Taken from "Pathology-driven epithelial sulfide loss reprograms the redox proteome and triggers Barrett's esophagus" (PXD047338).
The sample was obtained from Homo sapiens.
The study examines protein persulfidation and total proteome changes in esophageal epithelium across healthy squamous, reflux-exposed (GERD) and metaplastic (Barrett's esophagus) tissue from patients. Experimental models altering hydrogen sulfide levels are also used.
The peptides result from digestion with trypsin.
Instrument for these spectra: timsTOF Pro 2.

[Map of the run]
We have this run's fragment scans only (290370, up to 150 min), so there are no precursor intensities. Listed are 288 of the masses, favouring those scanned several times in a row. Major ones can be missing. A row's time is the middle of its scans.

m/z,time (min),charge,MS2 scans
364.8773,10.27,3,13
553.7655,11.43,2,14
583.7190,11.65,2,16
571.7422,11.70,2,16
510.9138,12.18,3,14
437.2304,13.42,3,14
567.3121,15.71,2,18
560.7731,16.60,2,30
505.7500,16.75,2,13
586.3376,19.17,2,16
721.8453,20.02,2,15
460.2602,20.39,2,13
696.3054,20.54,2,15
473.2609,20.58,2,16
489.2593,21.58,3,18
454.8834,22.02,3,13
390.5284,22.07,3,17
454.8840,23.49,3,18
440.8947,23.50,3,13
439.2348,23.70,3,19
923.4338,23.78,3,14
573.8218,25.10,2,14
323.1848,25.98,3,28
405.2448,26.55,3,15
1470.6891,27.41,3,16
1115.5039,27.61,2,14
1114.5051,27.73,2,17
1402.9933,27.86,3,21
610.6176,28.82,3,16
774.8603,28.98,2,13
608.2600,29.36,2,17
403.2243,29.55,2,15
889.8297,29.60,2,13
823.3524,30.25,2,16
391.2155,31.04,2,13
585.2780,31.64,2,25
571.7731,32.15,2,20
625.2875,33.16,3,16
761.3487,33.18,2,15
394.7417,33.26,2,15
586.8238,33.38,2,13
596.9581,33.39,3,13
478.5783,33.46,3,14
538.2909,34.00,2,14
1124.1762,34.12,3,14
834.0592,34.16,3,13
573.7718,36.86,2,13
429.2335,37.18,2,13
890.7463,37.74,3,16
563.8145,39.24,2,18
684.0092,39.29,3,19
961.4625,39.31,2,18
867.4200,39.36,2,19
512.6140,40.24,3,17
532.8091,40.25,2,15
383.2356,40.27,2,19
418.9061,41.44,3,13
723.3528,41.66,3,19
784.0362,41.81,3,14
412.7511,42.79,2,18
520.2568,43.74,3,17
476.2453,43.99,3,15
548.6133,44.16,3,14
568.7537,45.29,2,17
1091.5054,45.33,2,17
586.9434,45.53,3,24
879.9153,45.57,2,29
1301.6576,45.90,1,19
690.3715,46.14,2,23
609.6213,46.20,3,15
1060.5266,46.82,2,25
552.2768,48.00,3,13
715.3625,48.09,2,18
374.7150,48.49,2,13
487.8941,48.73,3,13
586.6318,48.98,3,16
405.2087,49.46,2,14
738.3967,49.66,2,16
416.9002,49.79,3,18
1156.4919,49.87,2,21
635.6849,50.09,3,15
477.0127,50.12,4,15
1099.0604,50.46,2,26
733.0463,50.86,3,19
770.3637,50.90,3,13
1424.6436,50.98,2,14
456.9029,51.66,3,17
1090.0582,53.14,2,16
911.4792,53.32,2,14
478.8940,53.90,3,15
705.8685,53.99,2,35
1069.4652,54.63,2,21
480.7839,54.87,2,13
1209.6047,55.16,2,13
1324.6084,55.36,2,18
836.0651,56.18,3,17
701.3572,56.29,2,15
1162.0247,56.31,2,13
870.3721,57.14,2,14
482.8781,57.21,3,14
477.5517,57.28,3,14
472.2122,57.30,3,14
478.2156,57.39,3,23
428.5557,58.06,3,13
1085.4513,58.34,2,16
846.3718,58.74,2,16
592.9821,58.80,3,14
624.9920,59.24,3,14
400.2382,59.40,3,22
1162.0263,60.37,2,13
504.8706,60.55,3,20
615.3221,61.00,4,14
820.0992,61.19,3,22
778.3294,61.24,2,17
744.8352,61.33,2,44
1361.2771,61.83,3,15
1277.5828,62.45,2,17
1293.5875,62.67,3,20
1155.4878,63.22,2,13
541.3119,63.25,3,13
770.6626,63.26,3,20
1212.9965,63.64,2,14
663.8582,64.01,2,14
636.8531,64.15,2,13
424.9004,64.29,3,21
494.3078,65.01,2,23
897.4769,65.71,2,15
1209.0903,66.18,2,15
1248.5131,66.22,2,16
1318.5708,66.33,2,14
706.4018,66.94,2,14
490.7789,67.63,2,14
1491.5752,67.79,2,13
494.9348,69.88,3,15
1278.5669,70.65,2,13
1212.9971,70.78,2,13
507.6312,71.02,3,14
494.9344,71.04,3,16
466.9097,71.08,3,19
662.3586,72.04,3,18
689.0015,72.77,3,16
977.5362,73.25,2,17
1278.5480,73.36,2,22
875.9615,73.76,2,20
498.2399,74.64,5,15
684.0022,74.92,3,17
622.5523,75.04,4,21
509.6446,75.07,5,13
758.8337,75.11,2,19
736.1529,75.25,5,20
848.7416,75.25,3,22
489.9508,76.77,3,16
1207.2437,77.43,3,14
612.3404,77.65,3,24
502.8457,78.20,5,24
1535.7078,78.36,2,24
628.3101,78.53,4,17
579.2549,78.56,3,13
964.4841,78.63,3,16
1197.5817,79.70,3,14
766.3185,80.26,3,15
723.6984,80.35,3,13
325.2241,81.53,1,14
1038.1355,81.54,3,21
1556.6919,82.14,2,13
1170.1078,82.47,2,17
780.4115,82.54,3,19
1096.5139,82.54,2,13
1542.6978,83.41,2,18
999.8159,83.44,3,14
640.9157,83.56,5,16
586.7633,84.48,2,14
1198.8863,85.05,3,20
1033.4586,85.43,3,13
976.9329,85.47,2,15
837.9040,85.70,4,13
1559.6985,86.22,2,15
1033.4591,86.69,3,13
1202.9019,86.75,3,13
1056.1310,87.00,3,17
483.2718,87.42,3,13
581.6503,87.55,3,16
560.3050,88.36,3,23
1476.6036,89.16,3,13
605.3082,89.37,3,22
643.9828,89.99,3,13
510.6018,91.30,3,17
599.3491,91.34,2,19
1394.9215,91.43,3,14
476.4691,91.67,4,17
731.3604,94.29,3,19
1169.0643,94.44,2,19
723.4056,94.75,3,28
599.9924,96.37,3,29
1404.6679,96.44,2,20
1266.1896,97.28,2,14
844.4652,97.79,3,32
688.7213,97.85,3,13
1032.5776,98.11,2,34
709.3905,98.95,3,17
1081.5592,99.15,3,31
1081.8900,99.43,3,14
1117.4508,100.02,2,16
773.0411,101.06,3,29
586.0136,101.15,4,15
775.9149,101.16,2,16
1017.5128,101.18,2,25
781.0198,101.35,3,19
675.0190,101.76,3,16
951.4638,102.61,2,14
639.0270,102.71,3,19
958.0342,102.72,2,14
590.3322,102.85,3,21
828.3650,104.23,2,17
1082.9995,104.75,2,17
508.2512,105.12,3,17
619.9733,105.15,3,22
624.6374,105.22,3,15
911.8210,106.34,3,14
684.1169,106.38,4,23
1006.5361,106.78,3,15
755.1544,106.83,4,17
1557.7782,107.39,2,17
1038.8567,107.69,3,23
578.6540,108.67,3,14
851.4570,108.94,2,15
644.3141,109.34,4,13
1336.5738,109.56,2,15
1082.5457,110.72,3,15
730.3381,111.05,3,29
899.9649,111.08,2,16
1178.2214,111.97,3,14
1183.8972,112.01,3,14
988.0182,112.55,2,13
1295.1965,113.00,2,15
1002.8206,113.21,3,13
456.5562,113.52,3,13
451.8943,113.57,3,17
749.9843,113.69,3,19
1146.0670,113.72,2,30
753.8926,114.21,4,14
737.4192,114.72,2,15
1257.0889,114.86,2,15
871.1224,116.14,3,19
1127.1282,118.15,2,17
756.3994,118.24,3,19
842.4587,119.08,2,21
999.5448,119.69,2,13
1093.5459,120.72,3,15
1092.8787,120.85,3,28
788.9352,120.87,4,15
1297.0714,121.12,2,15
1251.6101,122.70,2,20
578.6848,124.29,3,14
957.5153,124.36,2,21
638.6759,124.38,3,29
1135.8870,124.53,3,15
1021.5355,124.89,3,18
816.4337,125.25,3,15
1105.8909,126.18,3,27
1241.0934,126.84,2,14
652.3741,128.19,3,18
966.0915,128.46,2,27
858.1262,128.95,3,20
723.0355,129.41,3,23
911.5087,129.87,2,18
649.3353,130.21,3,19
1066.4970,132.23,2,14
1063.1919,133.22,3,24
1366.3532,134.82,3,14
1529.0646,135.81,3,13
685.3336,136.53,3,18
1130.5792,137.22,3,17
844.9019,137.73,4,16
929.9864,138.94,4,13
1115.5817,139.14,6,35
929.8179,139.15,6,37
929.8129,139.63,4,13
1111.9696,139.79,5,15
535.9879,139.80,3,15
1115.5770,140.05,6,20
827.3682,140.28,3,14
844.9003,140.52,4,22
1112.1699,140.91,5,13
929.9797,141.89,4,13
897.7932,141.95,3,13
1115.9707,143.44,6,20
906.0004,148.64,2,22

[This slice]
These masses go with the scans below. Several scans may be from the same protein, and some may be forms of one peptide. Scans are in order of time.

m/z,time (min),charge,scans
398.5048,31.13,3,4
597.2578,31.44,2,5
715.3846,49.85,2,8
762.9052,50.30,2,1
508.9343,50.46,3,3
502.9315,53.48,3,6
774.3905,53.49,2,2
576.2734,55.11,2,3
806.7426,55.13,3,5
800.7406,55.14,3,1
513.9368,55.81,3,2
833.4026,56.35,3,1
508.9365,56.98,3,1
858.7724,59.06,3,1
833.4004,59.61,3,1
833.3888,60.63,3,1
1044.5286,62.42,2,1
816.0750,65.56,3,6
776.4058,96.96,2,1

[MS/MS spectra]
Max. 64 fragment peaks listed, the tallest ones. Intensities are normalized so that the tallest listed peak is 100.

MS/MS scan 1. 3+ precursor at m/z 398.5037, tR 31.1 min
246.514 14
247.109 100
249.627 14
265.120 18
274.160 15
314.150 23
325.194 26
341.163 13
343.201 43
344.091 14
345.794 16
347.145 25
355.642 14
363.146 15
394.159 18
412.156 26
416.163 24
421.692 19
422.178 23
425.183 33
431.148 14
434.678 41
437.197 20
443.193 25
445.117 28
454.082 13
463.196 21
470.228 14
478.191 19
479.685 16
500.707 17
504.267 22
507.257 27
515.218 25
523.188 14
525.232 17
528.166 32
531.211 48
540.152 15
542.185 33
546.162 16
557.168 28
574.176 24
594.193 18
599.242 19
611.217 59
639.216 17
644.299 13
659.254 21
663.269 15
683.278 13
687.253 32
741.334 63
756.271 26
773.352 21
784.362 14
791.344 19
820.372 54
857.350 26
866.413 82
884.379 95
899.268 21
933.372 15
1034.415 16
Best match: none found

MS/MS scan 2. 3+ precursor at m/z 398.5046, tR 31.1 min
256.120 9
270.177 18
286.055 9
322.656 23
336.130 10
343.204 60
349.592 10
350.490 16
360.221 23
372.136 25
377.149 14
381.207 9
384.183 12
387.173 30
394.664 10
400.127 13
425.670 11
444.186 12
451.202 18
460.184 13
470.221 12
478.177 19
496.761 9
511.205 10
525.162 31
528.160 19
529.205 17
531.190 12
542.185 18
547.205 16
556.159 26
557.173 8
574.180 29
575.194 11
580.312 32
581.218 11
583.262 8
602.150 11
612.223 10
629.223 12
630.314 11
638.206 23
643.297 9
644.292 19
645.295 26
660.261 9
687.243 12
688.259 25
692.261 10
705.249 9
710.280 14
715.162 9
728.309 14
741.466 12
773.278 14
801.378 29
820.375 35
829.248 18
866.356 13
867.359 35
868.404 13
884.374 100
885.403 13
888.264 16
Best match: none found

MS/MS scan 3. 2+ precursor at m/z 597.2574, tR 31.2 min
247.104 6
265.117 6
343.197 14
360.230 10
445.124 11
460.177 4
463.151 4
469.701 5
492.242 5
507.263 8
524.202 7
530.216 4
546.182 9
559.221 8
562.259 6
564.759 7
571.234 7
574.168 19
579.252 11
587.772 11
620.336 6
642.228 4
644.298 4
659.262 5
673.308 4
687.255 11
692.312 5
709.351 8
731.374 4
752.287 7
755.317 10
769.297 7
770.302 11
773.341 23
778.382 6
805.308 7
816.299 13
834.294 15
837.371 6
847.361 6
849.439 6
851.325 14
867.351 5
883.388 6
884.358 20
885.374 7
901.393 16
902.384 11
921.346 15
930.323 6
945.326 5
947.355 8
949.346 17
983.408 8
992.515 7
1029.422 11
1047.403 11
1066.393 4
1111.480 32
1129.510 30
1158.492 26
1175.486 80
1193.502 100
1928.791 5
Best match: EYQELM(ox)NVK with an aluminium ion in place of three protons (+23.958 Da) (unlocalised)
Estimated probability: 90%
Explained peaks:
- 265.117: a2+
- 343.197: y3-NH3+
- 360.230: y3+
- 507.263: y4+
- 574.168: b4+
- 620.336: y5+
- 659.262: a5+
- 687.255: b5+
- 773.341: y6+
- 834.294: b6+
- 883.388: y7-H2O+
- 901.393: y7+
- 930.323: b7-H2O+
- 983.408: b8-CH4SO+
- 1047.403: b8+
- 1193.502: precursor+

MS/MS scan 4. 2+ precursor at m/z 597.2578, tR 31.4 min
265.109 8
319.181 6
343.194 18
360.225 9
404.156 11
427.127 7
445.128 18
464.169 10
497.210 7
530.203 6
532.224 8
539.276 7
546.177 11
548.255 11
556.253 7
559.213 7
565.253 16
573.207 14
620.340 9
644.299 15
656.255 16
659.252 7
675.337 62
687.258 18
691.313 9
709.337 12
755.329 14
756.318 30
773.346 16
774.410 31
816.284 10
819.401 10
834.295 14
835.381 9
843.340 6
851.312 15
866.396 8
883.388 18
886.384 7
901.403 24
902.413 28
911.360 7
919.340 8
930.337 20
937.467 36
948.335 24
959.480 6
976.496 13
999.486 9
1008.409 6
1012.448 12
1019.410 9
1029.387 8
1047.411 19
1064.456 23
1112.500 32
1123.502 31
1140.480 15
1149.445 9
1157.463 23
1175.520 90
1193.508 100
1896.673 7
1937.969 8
Same precursor as scan 3 and at about the same time. Shared peaks include that scan's b5+, b6+, b8+, y3+, y5+, y6+ and y7+.
Best match: EYQELM(ox)NVK, carrying an aluminium ion in place of three protons (+23.958 Da) at an undetermined site
Estimated probability: 90%
Explained peaks:
- 343.194: y3-NH3+
- 360.225: y3+
- 445.128: internal YQE(al)
- 620.340: y5+
- 687.258: b5+
- 755.329: y6-H2O+
- 756.318: y6-NH3+
- 773.346: y6+
- 816.284: b6-H2O+
- 834.295: b6+
- 883.388: y7-H2O+
- 901.403: y7+
- 930.337: b7-H2O+
- 948.335: b7+
- 1019.410: a8+
- 1029.387: b8-H2O+
- 1047.411: b8+
- 1064.456: y8+
- 1193.508: precursor+

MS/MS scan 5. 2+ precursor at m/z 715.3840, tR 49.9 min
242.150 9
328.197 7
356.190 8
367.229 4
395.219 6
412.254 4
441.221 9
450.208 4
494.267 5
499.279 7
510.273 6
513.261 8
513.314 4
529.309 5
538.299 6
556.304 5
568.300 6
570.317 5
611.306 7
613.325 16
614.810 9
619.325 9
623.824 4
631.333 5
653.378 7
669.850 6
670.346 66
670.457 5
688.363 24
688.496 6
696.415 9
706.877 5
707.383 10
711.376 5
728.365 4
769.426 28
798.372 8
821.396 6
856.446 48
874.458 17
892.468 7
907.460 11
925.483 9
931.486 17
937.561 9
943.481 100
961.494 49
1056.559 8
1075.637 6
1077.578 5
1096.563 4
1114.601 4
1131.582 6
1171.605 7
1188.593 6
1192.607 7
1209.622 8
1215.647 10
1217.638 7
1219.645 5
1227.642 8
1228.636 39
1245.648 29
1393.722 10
Best match: AIGGGLSSVGGGSST(-h2o)IK
Estimated probability: 40%
Other contenders: AIGGGLSSVGGGSS(-h2o)TIK (30%); AIGGGLSSVGGGS(-h2o)STIK (20%)
Explained peaks for the leading candidate:
- 242.150: b3+
- 328.197: a5+
- 356.190: b5+
- 412.254: y4-H2O+
- 499.279: y5-H2O+
- 538.299: b7-H2O+
- 556.304: b7+
- 613.325: y7-H2O+
- 614.810: y15-NH3++
- 631.333: y7+
- 670.346: y8-H2O+
- 688.363: y8+
- 706.877: precursor-NH3++
- 769.426: y9-H2O+
- 856.446: b11+
- 874.458: y10+
- 943.481: y11-H2O+
- 961.494: y11+
- 1056.559: y12-H2O+
- 1131.582: y13+
- 1171.605: y14-NH3+
- 1188.593: y14+
- 1227.642: y15-H2O+
- 1228.636: y15-NH3+
- 1245.648: y15+

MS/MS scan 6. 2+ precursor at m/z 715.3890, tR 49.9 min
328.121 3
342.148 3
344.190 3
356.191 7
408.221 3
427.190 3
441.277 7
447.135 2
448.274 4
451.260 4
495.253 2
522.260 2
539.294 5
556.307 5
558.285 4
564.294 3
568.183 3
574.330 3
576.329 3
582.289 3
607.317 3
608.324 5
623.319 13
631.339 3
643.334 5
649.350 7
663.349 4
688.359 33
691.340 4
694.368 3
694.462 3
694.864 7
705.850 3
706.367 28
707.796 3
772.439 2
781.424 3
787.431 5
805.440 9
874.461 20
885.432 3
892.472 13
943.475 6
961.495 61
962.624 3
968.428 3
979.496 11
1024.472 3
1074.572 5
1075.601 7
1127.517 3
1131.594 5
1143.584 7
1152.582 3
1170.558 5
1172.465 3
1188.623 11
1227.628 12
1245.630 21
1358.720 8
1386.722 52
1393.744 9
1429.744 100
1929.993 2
Best match: unknown

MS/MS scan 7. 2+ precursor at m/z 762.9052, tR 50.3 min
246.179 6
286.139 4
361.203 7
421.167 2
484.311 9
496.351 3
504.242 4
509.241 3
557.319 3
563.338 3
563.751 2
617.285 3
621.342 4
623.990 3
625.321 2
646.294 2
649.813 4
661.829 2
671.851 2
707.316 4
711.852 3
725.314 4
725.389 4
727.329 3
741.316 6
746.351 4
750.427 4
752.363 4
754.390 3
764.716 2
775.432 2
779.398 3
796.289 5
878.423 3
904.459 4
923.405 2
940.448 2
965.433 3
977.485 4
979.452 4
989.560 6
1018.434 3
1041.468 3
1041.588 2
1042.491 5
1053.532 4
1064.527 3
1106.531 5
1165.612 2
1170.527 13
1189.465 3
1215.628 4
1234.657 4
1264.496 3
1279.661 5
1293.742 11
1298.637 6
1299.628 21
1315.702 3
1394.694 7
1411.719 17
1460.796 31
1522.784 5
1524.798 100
Best match: LLKEYQELM(ox)N(deam)VK
Estimated probability: 98%
Explained peaks:
- 246.179: y2+
- 361.203: y3+
- 484.311: b4+
- 649.813: y10++
- 754.390: precursor-NH3++
- 775.432: b6+
- 878.423: y7+
- 904.459: b7+
- 977.485: y8-CH4SO+
- 1041.468: y8+
- 1106.531: y9-CH4SO+
- 1170.527: y9+
- 1298.637: y10+
- 1394.694: y11-NH3+
- 1411.719: y11+

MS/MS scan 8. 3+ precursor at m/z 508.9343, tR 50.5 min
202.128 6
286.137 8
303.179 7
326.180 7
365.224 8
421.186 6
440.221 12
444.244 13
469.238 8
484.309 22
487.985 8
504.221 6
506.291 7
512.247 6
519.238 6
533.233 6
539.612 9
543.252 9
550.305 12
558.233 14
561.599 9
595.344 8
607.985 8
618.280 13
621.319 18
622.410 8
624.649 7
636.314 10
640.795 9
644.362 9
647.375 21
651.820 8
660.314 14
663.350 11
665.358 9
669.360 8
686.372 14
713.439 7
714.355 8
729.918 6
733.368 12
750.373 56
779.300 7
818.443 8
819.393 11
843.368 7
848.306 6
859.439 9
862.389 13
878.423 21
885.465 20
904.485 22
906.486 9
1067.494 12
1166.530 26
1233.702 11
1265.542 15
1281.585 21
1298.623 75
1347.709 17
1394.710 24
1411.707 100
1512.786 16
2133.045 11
The same neutral mass as scan 7, in a different charge state and at about the same time. Shared peaks include scan 7's b4+, y7+, y10+ and y11+.
Best match: LLKEYQELM(ox)N(deam)VK
Estimated probability: 95%
Explained peaks:
- 444.244: y4-CH4SO+
- 484.309: b4+
- 512.247: y8-H2O++
- 621.319: y5+
- 647.375: b5+
- 686.372: y6-CH4SO+
- 750.373: y6+
- 878.423: y7+
- 904.485: b7+
- 1281.585: y10-NH3+
- 1298.623: y10+
- 1347.709: y11-CH4SO+
- 1411.707: y11+

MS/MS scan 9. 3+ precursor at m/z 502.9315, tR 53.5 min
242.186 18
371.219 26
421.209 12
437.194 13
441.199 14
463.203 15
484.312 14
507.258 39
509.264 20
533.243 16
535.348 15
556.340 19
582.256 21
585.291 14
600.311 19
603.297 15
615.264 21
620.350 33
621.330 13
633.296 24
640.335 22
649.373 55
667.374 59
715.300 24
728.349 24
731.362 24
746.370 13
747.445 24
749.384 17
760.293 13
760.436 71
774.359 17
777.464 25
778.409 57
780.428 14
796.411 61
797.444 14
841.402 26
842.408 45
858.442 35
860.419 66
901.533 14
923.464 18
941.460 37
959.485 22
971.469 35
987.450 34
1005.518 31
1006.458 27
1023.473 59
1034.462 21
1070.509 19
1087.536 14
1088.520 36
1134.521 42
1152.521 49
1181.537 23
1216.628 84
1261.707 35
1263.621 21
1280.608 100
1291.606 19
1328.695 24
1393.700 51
Against scan 8, the neutral mass is about 18.01 Da lighter. The peaks in common include scan 8's b4+. Moved by the same mass: scan 8's y7+ to 860.419, y10+ to 1280.608, y11+ to 1393.700.
Best match: LLKEYQ(-nh3)ELM(ox)NVK
Estimated probability: 75%
Explained peaks:
- 421.209: internal KEY
- 484.312: b4+
- 507.258: y4+
- 556.340: y5-CH4SO+
- 749.384: y6+
- 842.408: y7-H2O+
- 860.419: y7+
- 959.485: y8-CH4SO+
- 1006.458: y8-NH3+
- 1023.473: y8+
- 1088.520: y9-CH4SO+
- 1134.521: y9-H2O+
- 1152.521: y9+
- 1280.608: y10+
- 1393.700: y11+

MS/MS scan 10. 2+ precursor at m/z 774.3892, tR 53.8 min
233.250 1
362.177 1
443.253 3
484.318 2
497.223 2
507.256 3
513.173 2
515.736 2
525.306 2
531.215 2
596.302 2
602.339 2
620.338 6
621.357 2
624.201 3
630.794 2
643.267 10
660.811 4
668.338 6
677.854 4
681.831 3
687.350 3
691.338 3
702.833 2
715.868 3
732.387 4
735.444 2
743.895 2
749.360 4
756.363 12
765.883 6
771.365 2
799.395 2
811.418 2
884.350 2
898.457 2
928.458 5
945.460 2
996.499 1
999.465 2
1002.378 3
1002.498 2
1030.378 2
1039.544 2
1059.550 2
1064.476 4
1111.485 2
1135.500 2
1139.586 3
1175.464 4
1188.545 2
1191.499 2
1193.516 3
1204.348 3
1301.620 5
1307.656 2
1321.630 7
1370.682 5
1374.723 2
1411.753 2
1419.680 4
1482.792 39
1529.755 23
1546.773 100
Best match: LLKEYQELM(ox)NVK plus an aluminium ion in place of three protons (+23.958 Da), site not determined
Estimated probability: 40%
Explained peaks:
- 484.318: b4+
- 507.256: y4+
- 620.338: y5+
- 765.883: precursor-NH3++
- 928.458: b7+
- 1064.476: y8+
- 1188.545: b9+
- 1193.516: y9+
- 1321.630: y10+

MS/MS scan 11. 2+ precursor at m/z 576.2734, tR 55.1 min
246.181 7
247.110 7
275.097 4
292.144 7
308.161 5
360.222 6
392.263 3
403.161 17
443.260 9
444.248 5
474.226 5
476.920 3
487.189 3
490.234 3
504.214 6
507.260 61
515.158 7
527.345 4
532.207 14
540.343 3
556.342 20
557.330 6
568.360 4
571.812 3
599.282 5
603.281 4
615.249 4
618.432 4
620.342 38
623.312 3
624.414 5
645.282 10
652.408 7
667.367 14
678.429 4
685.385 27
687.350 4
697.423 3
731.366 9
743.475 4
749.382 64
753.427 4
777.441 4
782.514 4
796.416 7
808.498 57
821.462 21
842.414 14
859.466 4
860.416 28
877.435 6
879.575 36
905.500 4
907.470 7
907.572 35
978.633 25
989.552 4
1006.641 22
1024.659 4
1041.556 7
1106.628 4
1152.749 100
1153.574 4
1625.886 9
Against scan 3, the neutral mass is about 41.97 Da lighter. Shared peaks include that scan's y3+, y4+ and y5+. Shifted by that mass: scan 3's b4+ to 532.207, b5+ to 645.282.
Best match: (pyro)-EYQELM(ox)NVK
Estimated probability: 75%
Explained peaks:
- 246.181: y2+
- 247.110: a2+
- 360.222: y3+
- 403.161: b3+
- 443.260: y4-CH4SO+
- 490.234: y4-NH3+
- 504.214: internal ELM(ox)N
- 507.260: y4+
- 532.207: b4+
- 556.342: y5-CH4SO+
- 620.342: y5+
- 645.282: b5+
- 685.385: y6-CH4SO+
- 731.366: y6-H2O+
- 749.382: y6+
- 860.416: y7-NH3+
- 877.435: y7+

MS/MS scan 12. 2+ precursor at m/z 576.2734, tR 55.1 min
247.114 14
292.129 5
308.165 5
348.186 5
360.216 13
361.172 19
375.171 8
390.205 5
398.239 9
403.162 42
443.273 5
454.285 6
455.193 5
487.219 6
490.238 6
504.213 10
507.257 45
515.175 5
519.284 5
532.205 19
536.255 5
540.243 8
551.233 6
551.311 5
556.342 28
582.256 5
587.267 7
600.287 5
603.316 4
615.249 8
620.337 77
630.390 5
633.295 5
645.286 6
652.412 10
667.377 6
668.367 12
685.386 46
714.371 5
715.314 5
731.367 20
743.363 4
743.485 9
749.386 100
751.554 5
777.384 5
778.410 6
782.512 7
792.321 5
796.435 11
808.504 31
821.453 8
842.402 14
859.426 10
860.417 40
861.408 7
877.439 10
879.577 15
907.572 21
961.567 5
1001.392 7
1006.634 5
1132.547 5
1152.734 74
Relative to scan 3, the neutral mass is about 41.97 Da lighter. Shared peaks include scan 3's y4+ and y5+. Moved by the same mass: that scan's b4+ to 532.205, b5+ to 645.286, b6+ to 792.321.
Best match: (pyro)-EYQELM(ox)NVK
Estimated probability: 75%
Explained peaks:
- 292.129: internal YQ
- 375.171: a3+
- 403.162: b3+
- 490.238: y4-NH3+
- 504.213: internal ELM(ox)N
- 507.257: y4+
- 515.175: b4-NH3+
- 532.205: b4+
- 556.342: y5-CH4SO+
- 603.316: y5-NH3+
- 620.337: y5+
- 645.286: b5+
- 685.386: y6-CH4SO+
- 731.367: y6-H2O+
- 749.386: y6+
- 792.321: b6+
- 859.426: y7-H2O+
- 860.417: y7-NH3+
- 877.439: y7+

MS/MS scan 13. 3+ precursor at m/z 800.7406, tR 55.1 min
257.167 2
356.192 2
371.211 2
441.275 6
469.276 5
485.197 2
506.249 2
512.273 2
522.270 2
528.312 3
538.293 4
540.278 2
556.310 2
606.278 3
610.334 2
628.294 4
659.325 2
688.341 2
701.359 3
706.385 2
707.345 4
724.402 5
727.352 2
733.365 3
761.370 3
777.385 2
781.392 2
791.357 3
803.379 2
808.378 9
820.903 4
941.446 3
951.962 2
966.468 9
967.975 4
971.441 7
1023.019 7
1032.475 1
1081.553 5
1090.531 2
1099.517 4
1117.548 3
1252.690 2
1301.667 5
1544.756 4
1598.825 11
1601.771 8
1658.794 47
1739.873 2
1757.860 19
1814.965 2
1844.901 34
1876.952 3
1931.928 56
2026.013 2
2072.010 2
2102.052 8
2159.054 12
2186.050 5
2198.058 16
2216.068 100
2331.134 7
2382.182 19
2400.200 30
Best match: AIGGGLSSVGGGSSTIKYTTT(-h2o)SSSSR
Estimated probability: 20%
Other contenders: AIGGGLSSVGGGSSTIKYTTTS(-h2o)SSSR (15%); AIGGGLSSVGGGSSTIKYTTTSS(-h2o)SSR (15%); AIGGGLSSVGGGSSTIKYTTTSSS(-h2o)SR (15%)
Explained peaks for the leading candidate:
- 356.192: b5+
- 469.276: b6+
- 528.312: a7+
- 538.293: b7-H2O+
- 556.310: b7+
- 606.278: y6+
- 706.385: b17-H2O++
- 724.402: b9-H2O+
- 791.357: y8-NH3+
- 808.378: y8+
- 820.903: y17-H2O++
- 966.468: y20++
- 971.441: y9+
- 1023.019: y21++
- 1301.667: b16+
- 1544.756: y15+
- 1601.771: y16+
- 1658.794: y17+
- 1757.860: y18+
- 1844.901: y19+
- 1931.928: y20+
- 2102.052: y22+
- 2159.054: y23+
- 2198.058: y24-H2O+
- 2216.068: y24+
- 2400.200: precursor+

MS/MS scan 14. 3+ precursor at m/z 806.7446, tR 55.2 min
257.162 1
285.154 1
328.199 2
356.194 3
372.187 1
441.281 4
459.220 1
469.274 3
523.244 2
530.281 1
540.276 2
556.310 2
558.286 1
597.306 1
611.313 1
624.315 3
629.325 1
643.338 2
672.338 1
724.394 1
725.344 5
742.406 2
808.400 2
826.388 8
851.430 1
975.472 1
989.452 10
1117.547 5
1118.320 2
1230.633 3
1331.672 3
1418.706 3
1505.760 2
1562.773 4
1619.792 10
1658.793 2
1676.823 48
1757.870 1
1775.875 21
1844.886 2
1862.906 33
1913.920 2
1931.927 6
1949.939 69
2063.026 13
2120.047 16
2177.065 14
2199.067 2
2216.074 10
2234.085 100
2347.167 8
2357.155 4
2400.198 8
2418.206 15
Best match: AIGGGLSSVGGGSSTIKYTTTSSSSR
Estimated probability: 99%
Explained peaks:
- 285.154: internal IGGG
- 328.199: a5+
- 356.194: b5+
- 441.281: a6+
- 469.274: b6+
- 523.244: y5+
- 556.310: b7+
- 643.338: b8+
- 724.394: b9-H2O+
- 725.344: y7+
- 742.406: b9+
- 826.388: y8+
- 975.472: y20++
- 989.452: y9+
- 1117.547: y10+
- 1230.633: y11+
- 1331.672: y12+
- 1418.706: y13+
- 1505.760: y14+
- 1562.773: y15+
- 1619.792: y16+
- 1658.793: y17-H2O+
- 1676.823: y17+
- 1757.870: y18-H2O+
- 1775.875: y18+
- 1844.886: y19-H2O+
- 1862.906: y19+
- 1931.927: y20-H2O+
- 1949.939: y20+
- 2063.026: y21+
- 2120.047: y22+
- 2177.065: y23+
- 2216.074: y24-H2O+
- 2234.085: y24+
- 2347.167: y25+
- 2418.206: precursor+

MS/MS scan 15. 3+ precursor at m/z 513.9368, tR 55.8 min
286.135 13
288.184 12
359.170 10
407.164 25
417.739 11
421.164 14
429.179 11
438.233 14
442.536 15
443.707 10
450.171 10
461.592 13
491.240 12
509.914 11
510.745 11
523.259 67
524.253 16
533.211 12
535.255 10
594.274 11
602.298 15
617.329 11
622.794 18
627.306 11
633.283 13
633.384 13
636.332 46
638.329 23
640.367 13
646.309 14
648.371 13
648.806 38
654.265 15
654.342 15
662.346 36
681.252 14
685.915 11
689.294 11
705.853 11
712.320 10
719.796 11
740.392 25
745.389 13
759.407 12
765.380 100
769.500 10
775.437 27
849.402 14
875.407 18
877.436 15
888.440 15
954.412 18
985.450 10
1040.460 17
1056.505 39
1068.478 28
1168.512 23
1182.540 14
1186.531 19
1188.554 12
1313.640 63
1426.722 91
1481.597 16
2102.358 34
Against scan 7, the neutral mass is about 14.99 Da heavier. The peaks in common include scan 7's b6+. Moved by the same mass: scan 7's y10+ to 1313.640, y11+ to 1426.722.
Best match: LLKEYQELM(diox)NVK
Estimated probability: 85%
Explained peaks:
- 523.259: y4+
- 636.332: y5+
- 648.806: y10-NH3++
- 765.380: y6+
- 775.437: b6+
- 1056.505: y8+
- 1168.512: y9-NH3+
- 1313.640: y10+
- 1426.722: y11+

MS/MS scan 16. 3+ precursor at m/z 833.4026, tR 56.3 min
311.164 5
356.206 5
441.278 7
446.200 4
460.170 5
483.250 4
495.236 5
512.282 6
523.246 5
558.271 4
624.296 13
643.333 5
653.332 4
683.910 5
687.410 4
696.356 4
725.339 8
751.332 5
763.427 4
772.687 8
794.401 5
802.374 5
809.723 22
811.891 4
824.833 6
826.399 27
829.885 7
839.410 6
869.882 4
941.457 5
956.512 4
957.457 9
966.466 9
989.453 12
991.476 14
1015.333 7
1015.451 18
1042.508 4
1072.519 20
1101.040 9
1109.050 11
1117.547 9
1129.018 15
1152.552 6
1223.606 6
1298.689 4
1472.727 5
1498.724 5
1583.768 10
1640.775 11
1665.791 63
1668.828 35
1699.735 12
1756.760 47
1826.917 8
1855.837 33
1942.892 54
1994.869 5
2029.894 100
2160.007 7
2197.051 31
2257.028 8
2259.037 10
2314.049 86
Best match: AIGGGLSSVGGGSS(ph)TIKYTTTSSSSR
Estimated probability: 40%
Other contenders: AIGGGLSSVGGGS(ph)STIKYTTTSSSSR (30%); AIGGGLSSVGGGSST(ph)IKYTTTSSSSR (25%)
Explained peaks for the leading candidate:
- 495.236: y9++
- 523.246: y5+
- 624.296: y6+
- 643.333: b8+
- 725.339: y7+
- 826.399: y8+
- 869.882: y17-H2O++
- 966.466: y20-H3PO4++
- 989.453: y9+
- 1015.451: y20++
- 1117.547: y10+
- 1129.018: y23++
- 1699.735: y16+
- 1756.760: y17+
- 1855.837: y18+
- 1942.892: y19+
- 2029.894: y20+
- 2257.028: y23+
- 2314.049: y24+

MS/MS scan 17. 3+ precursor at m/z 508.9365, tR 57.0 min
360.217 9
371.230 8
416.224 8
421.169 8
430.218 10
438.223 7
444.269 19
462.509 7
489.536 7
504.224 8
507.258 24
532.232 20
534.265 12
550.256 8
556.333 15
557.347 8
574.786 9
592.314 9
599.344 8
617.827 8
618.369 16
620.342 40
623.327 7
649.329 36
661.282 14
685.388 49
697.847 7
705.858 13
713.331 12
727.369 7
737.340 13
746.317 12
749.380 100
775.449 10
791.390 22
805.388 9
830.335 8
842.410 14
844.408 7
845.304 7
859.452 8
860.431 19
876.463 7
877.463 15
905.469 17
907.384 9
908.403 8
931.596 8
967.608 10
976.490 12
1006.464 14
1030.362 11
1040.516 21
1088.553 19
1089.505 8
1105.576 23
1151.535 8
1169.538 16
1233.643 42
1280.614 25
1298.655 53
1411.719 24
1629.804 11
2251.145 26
Best match: LLKEYQELM(ox)NVK as its M+1 isotope
Estimated probability: 40%
Explained peaks:
- 360.217: y3+
- 371.230: internal LKE
- 421.169: internal EYQ
- 430.218: y7-H2O++
- 507.258: y4+
- 620.342: y5+
- 649.329: y10++
- 685.388: y6-CH4SO+
- 705.858: y11++
- 749.380: y6+
- 775.449: b6+
- 860.431: y7-NH3+
- 1040.516: y8+
- 1151.535: y9-H2O+
- 1169.538: y9+
- 1233.643: y10-CH4SO+
- 1280.614: y10-NH3+

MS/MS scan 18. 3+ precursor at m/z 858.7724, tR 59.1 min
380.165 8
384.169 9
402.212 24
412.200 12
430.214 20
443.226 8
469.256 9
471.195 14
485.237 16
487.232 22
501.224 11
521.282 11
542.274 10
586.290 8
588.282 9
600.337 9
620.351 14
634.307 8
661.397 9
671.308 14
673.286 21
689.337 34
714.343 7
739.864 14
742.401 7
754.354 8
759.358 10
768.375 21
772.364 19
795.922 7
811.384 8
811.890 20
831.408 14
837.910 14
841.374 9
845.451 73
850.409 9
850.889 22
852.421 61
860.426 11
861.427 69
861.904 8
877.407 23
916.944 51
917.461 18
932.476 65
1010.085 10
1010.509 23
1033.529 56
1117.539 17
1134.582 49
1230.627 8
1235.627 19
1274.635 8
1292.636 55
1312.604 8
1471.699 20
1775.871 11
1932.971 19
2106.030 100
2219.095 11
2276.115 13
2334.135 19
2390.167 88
Best match: AIGGGLSSVGGGSST(fo)IKYTTTSSSSRK
Estimated probability: 10%
Other contenders: AIGGGLSSVGGGS(fo)STIKYTTTSSSSRK (10%); AIGGGLSSVGGGSS(fo)TIKYTTTSSSSRK (10%); AIGGGLSSVGGGSSTIK(fo)YTTTSSSSRK (5%)
Explained peaks for the leading candidate:
- 634.307: y6-NH3+
- 742.401: b9+
- 831.408: y15++
- 852.421: b19-H2O++
- 861.427: b19++
- 916.944: y18++
- 1117.539: y10+
- 1775.871: y17+
- 2106.030: y21+
- 2219.095: y22+
- 2276.115: y23+
- 2390.167: y25+

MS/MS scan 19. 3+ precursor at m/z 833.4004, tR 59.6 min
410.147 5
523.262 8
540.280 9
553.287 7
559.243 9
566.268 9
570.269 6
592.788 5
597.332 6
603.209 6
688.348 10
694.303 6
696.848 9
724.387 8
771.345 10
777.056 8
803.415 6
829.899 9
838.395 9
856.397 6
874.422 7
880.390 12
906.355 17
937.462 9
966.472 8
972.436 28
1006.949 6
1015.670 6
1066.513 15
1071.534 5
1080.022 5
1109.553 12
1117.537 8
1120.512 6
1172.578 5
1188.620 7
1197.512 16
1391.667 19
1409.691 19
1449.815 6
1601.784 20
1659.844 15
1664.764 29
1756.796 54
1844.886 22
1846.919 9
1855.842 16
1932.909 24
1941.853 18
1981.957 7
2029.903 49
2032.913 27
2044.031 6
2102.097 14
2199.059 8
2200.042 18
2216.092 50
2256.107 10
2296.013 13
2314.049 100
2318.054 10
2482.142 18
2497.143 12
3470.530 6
Best match: AIGGGLSSVGGGSSTIKYTTTS(ph)SSSR
Estimated probability: 30%
Other contenders: AIGGGLSSVGGGSSTIKYTTTSSS(ph)SR (20%); AIGGGLSSVGGGSSTIKYTTTSSSS(ph)R (15%); AIGGGLSSVGGGSSTIKYTTTSS(ph)SSR (15%)
Explained peaks for the leading candidate:
- 603.209: y5+
- 829.899: y17-H3PO4++
- 906.355: y8+
- 966.472: y20-H3PO4++
- 1006.949: y20-NH3++
- 1080.022: y23-H3PO4++
- 1120.512: y23-NH3++
- 1197.512: y10+
- 1601.784: y16-H3PO4+
- 1844.886: y19-H3PO4+
- 1855.842: y18+
- 2029.903: y20+
- 2216.092: y24-H3PO4+
- 2314.049: y24+

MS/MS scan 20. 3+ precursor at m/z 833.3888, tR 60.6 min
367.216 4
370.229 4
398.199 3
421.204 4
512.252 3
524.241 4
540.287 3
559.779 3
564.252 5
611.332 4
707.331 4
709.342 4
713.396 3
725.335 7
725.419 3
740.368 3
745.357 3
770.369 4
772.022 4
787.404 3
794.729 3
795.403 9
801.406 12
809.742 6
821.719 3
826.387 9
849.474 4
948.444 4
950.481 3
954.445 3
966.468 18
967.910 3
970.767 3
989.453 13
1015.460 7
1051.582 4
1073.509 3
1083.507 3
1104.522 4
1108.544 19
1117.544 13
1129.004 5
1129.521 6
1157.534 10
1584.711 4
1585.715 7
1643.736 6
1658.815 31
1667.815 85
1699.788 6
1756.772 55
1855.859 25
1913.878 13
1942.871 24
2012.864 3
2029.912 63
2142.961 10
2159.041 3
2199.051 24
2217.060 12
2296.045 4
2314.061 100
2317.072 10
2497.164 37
Best match: AIGGGLSSVGGGSS(ph)TIKYTTTSSSSR
Estimated probability: 50%
Other contenders: AIGGGLSSVGGGS(ph)STIKYTTTSSSSR (30%); AIGGGLSSVGGGSST(ph)IKYTTTSSSSR (20%)
Explained peaks for the leading candidate:
- 707.331: y7-H2O+
- 725.335: y7+
- 772.022: y24+++
- 801.406: y16-H3PO4++
- 826.387: y8+
- 966.468: y20-H3PO4++
- 989.453: y9+
- 1015.460: y20++
- 1108.544: y24-H3PO4++
- 1117.544: y10+
- 1129.004: y23++
- 1157.534: y24++
- 1585.715: y14+
- 1658.815: y17-H3PO4+
- 1756.772: y17+
- 1855.859: y18+
- 1942.871: y19+
- 2012.864: y20-NH3+
- 2029.912: y20+
- 2142.961: y21+
- 2159.041: y23-H3PO4+
- 2296.045: y24-H2O+
- 2314.061: y24+

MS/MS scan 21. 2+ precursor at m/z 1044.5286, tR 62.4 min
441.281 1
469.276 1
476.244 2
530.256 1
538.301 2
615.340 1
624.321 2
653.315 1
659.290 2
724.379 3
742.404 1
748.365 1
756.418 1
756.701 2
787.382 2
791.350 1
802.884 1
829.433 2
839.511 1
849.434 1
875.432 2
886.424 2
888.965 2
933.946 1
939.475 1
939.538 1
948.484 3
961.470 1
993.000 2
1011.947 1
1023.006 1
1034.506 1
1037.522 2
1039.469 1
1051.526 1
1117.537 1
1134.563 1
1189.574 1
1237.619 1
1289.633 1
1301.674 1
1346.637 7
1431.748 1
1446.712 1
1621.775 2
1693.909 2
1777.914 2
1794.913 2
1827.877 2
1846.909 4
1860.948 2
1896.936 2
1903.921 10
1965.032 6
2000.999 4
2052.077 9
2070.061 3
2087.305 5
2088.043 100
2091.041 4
Compared with scan 14, this peptide measures about 330.17 Da lighter. Shared peaks include scan 14's b6+ and b9+. Shifted by that mass: that scan's y9+ to 659.290 (y6+ here), y10+ to 787.382 (y7+ here), y16+ to 1289.633 (y13+ here), y17+ to 1346.637 (y14+ here), y23+ to 1846.909 (y20+ here).
Best match: AIGGGLSSVGGGSSTIKYTTTSS
Estimated probability: 90%
Explained peaks:
- 441.281: a6+
- 469.276: b6+
- 538.301: b7-H2O+
- 659.290: y6+
- 742.404: b9+
- 787.382: y7+
- 886.424: y19-H2O++
- 888.965: b20-H2O++
- 939.475: b21-H2O++
- 948.484: b21++
- 1289.633: y13+
- 1301.674: b16+
- 1346.637: y14+
- 1693.909: b19+
- 1777.914: b20-NH3+
- 1794.913: b20+
- 1846.909: y20+
- 1903.921: y21+
- 2088.043: precursor+

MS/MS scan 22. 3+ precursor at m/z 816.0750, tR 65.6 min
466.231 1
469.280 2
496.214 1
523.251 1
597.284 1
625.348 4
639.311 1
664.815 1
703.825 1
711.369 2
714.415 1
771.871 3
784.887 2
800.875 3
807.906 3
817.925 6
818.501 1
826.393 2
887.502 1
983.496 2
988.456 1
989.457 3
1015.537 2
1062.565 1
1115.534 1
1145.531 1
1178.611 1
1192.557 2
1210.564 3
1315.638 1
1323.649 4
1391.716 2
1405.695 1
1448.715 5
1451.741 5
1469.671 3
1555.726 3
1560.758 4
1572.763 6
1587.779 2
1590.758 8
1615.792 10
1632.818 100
Best match: AIGGGLSSVGGGSSTIK(fo)YTTTSSSSR
Estimated probability: 15%
Other contenders: AIGGGLSSVGGGSS(fo)TIKYTTTSSSSR (5%); AIGGGLSSVGGGS(fo)STIKYTTTSSSSR (5%)
Explained peaks for the leading candidate:
- 469.280: b6+
- 523.251: y5+
- 826.393: y8+
- 989.457: y9+
- 1145.531: y10+
- 1572.763: y15-H2O+
- 1590.758: y15+

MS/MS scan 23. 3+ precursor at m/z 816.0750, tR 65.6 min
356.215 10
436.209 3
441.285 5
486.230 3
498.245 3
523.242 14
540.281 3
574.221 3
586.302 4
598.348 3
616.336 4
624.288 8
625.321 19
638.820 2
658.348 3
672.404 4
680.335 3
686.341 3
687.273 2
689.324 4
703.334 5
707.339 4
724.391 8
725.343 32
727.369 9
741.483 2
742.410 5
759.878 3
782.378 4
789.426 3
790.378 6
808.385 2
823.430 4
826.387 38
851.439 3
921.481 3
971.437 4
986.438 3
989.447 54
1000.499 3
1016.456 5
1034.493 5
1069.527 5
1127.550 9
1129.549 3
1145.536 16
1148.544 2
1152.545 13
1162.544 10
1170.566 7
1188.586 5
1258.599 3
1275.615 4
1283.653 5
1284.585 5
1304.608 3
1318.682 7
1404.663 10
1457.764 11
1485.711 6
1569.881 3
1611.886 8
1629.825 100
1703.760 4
Best match: AIGGGLSSVGGGSSTIK(fo)YTTTSSSSR
Estimated probability: 40%
Explained peaks:
- 436.209: y4+
- 486.230: y9-H2O++
- 523.242: y5+
- 624.288: y6+
- 625.321: b8-H2O+
- 680.335: y12++
- 707.339: y7-H2O+
- 724.391: b9-H2O+
- 725.343: y7+
- 742.410: b9+
- 808.385: y8-H2O+
- 826.387: y8+
- 971.437: y9-H2O+
- 989.447: y9+
- 1000.499: b13+
- 1069.527: b14-H2O+
- 1127.550: y10-H2O+
- 1145.536: y10+
- 1170.566: b15-H2O+
- 1188.586: b15+
- 1258.599: y11+
- 1283.653: b16-H2O+
- 1457.764: b17+

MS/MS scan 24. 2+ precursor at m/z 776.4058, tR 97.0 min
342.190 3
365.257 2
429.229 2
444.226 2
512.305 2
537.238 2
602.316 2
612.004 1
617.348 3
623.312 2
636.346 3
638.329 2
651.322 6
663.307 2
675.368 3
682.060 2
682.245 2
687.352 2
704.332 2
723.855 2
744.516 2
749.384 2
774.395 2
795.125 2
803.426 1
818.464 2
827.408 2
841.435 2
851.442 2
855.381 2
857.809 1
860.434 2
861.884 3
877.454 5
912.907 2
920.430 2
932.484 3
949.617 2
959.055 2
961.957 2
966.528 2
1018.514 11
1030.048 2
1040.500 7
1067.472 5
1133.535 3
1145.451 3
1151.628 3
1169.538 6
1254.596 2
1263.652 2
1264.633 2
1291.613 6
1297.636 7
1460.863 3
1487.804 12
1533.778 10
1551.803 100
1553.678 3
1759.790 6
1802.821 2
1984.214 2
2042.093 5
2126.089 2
Best match: (fo)-LLKEYQELM(ox)NVK
Estimated probability: 35%
Explained peaks:
- 365.257: b3-H2O+
- 512.305: b4+
- 675.368: b5+
- 749.384: y6+
- 803.426: b6+
- 877.454: y7+
- 932.484: b7+
- 1040.500: y8+
- 1169.538: y9+
- 1297.636: y10+
- 1551.803: precursor+

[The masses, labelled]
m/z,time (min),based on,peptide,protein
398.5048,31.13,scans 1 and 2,no label,-
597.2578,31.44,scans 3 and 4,EYQELM(ox)NVK with an aluminium ion in place of three protons (+23.958 Da); the site is not settled,"KRT6A (or a close relative), a contaminant"
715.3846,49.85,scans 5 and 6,AIGGGLSSVGGGSST(-h2o)IK (site uncertain),"KRT6A (or a close relative), a contaminant"
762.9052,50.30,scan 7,LLKEYQELM(ox)N(deam)VK,"KRT6A (or a close relative), a contaminant"
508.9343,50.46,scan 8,LLKEYQELM(ox)N(deam)VK,"KRT6A (or a close relative), a contaminant"
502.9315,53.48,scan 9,LLKEYQ(-nh3)ELM(ox)NVK (uncertain),"KRT6A (or a close relative), a contaminant, if the peptide is right"
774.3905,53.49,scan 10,LLKEYQELM(ox)NVK with an aluminium ion in place of three protons (+23.958 Da) (unlocalised) (only a guess),"KRT6A (or a close relative), a contaminant, if the peptide is right"
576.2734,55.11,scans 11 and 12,(pyro)-EYQELM(ox)NVK (uncertain),"KRT6A (or a close relative), a contaminant, if the peptide is right"
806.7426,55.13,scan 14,AIGGGLSSVGGGSSTIKYTTTSSSSR,"KRT6A (or a close relative), a contaminant"
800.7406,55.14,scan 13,AIGGGLSSVGGGSSTIKYTTT(-h2o)SSSSR (only a guess),"KRT6A (or a close relative), a contaminant, if the peptide is right"
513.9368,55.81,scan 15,LLKEYQELM(diox)NVK,"KRT6A (or a close relative), a contaminant"
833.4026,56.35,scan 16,AIGGGLSSVGGGSS(ph)TIKYTTTSSSSR (site uncertain),"KRT6A (or a close relative), a contaminant"
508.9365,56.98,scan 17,LLKEYQELM(ox)NVK as its M+1 isotope (only a guess),"KRT6A (or a close relative), a contaminant, if the peptide is right"
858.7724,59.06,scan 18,AIGGGLSSVGGGSST(fo)IKYTTTSSSSRK (only a guess),"KRT6A (or a close relative), a contaminant, if the peptide is right"
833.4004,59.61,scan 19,AIGGGLSSVGGGSSTIKYTTTS(ph)SSSR (only a guess),"KRT6A (or a close relative), a contaminant, if the peptide is right"
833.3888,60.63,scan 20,AIGGGLSSVGGGSS(ph)TIKYTTTSSSSR (site uncertain),"KRT6A (or a close relative), a contaminant"
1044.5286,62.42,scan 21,AIGGGLSSVGGGSSTIKYTTTSS,"KRT6A (or a close relative), a contaminant"
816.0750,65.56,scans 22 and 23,AIGGGLSSVGGGSSTIK(fo)YTTTSSSSR (only a guess),"KRT6A (or a close relative), a contaminant, if the peptide is right"
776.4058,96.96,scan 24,(fo)-LLKEYQELM(ox)NVK (only a guess),"KRT6A (or a close relative), a contaminant, if the peptide is right"

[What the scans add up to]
- Scans 3, 4, 5, 7, 8, 14, 15, 16, 20 and 21: 5 peptides of Keratin, type II cytoskeletal 6A (KRT6A, P02538), a common contaminant. These scans cover residues 444-455 and 534-559 of its 564 residues. Each could also come from a close relative. Scans 9, 10, 11, 12, 13, 17, 18, 19, 22, 23 and 24 may belong here too.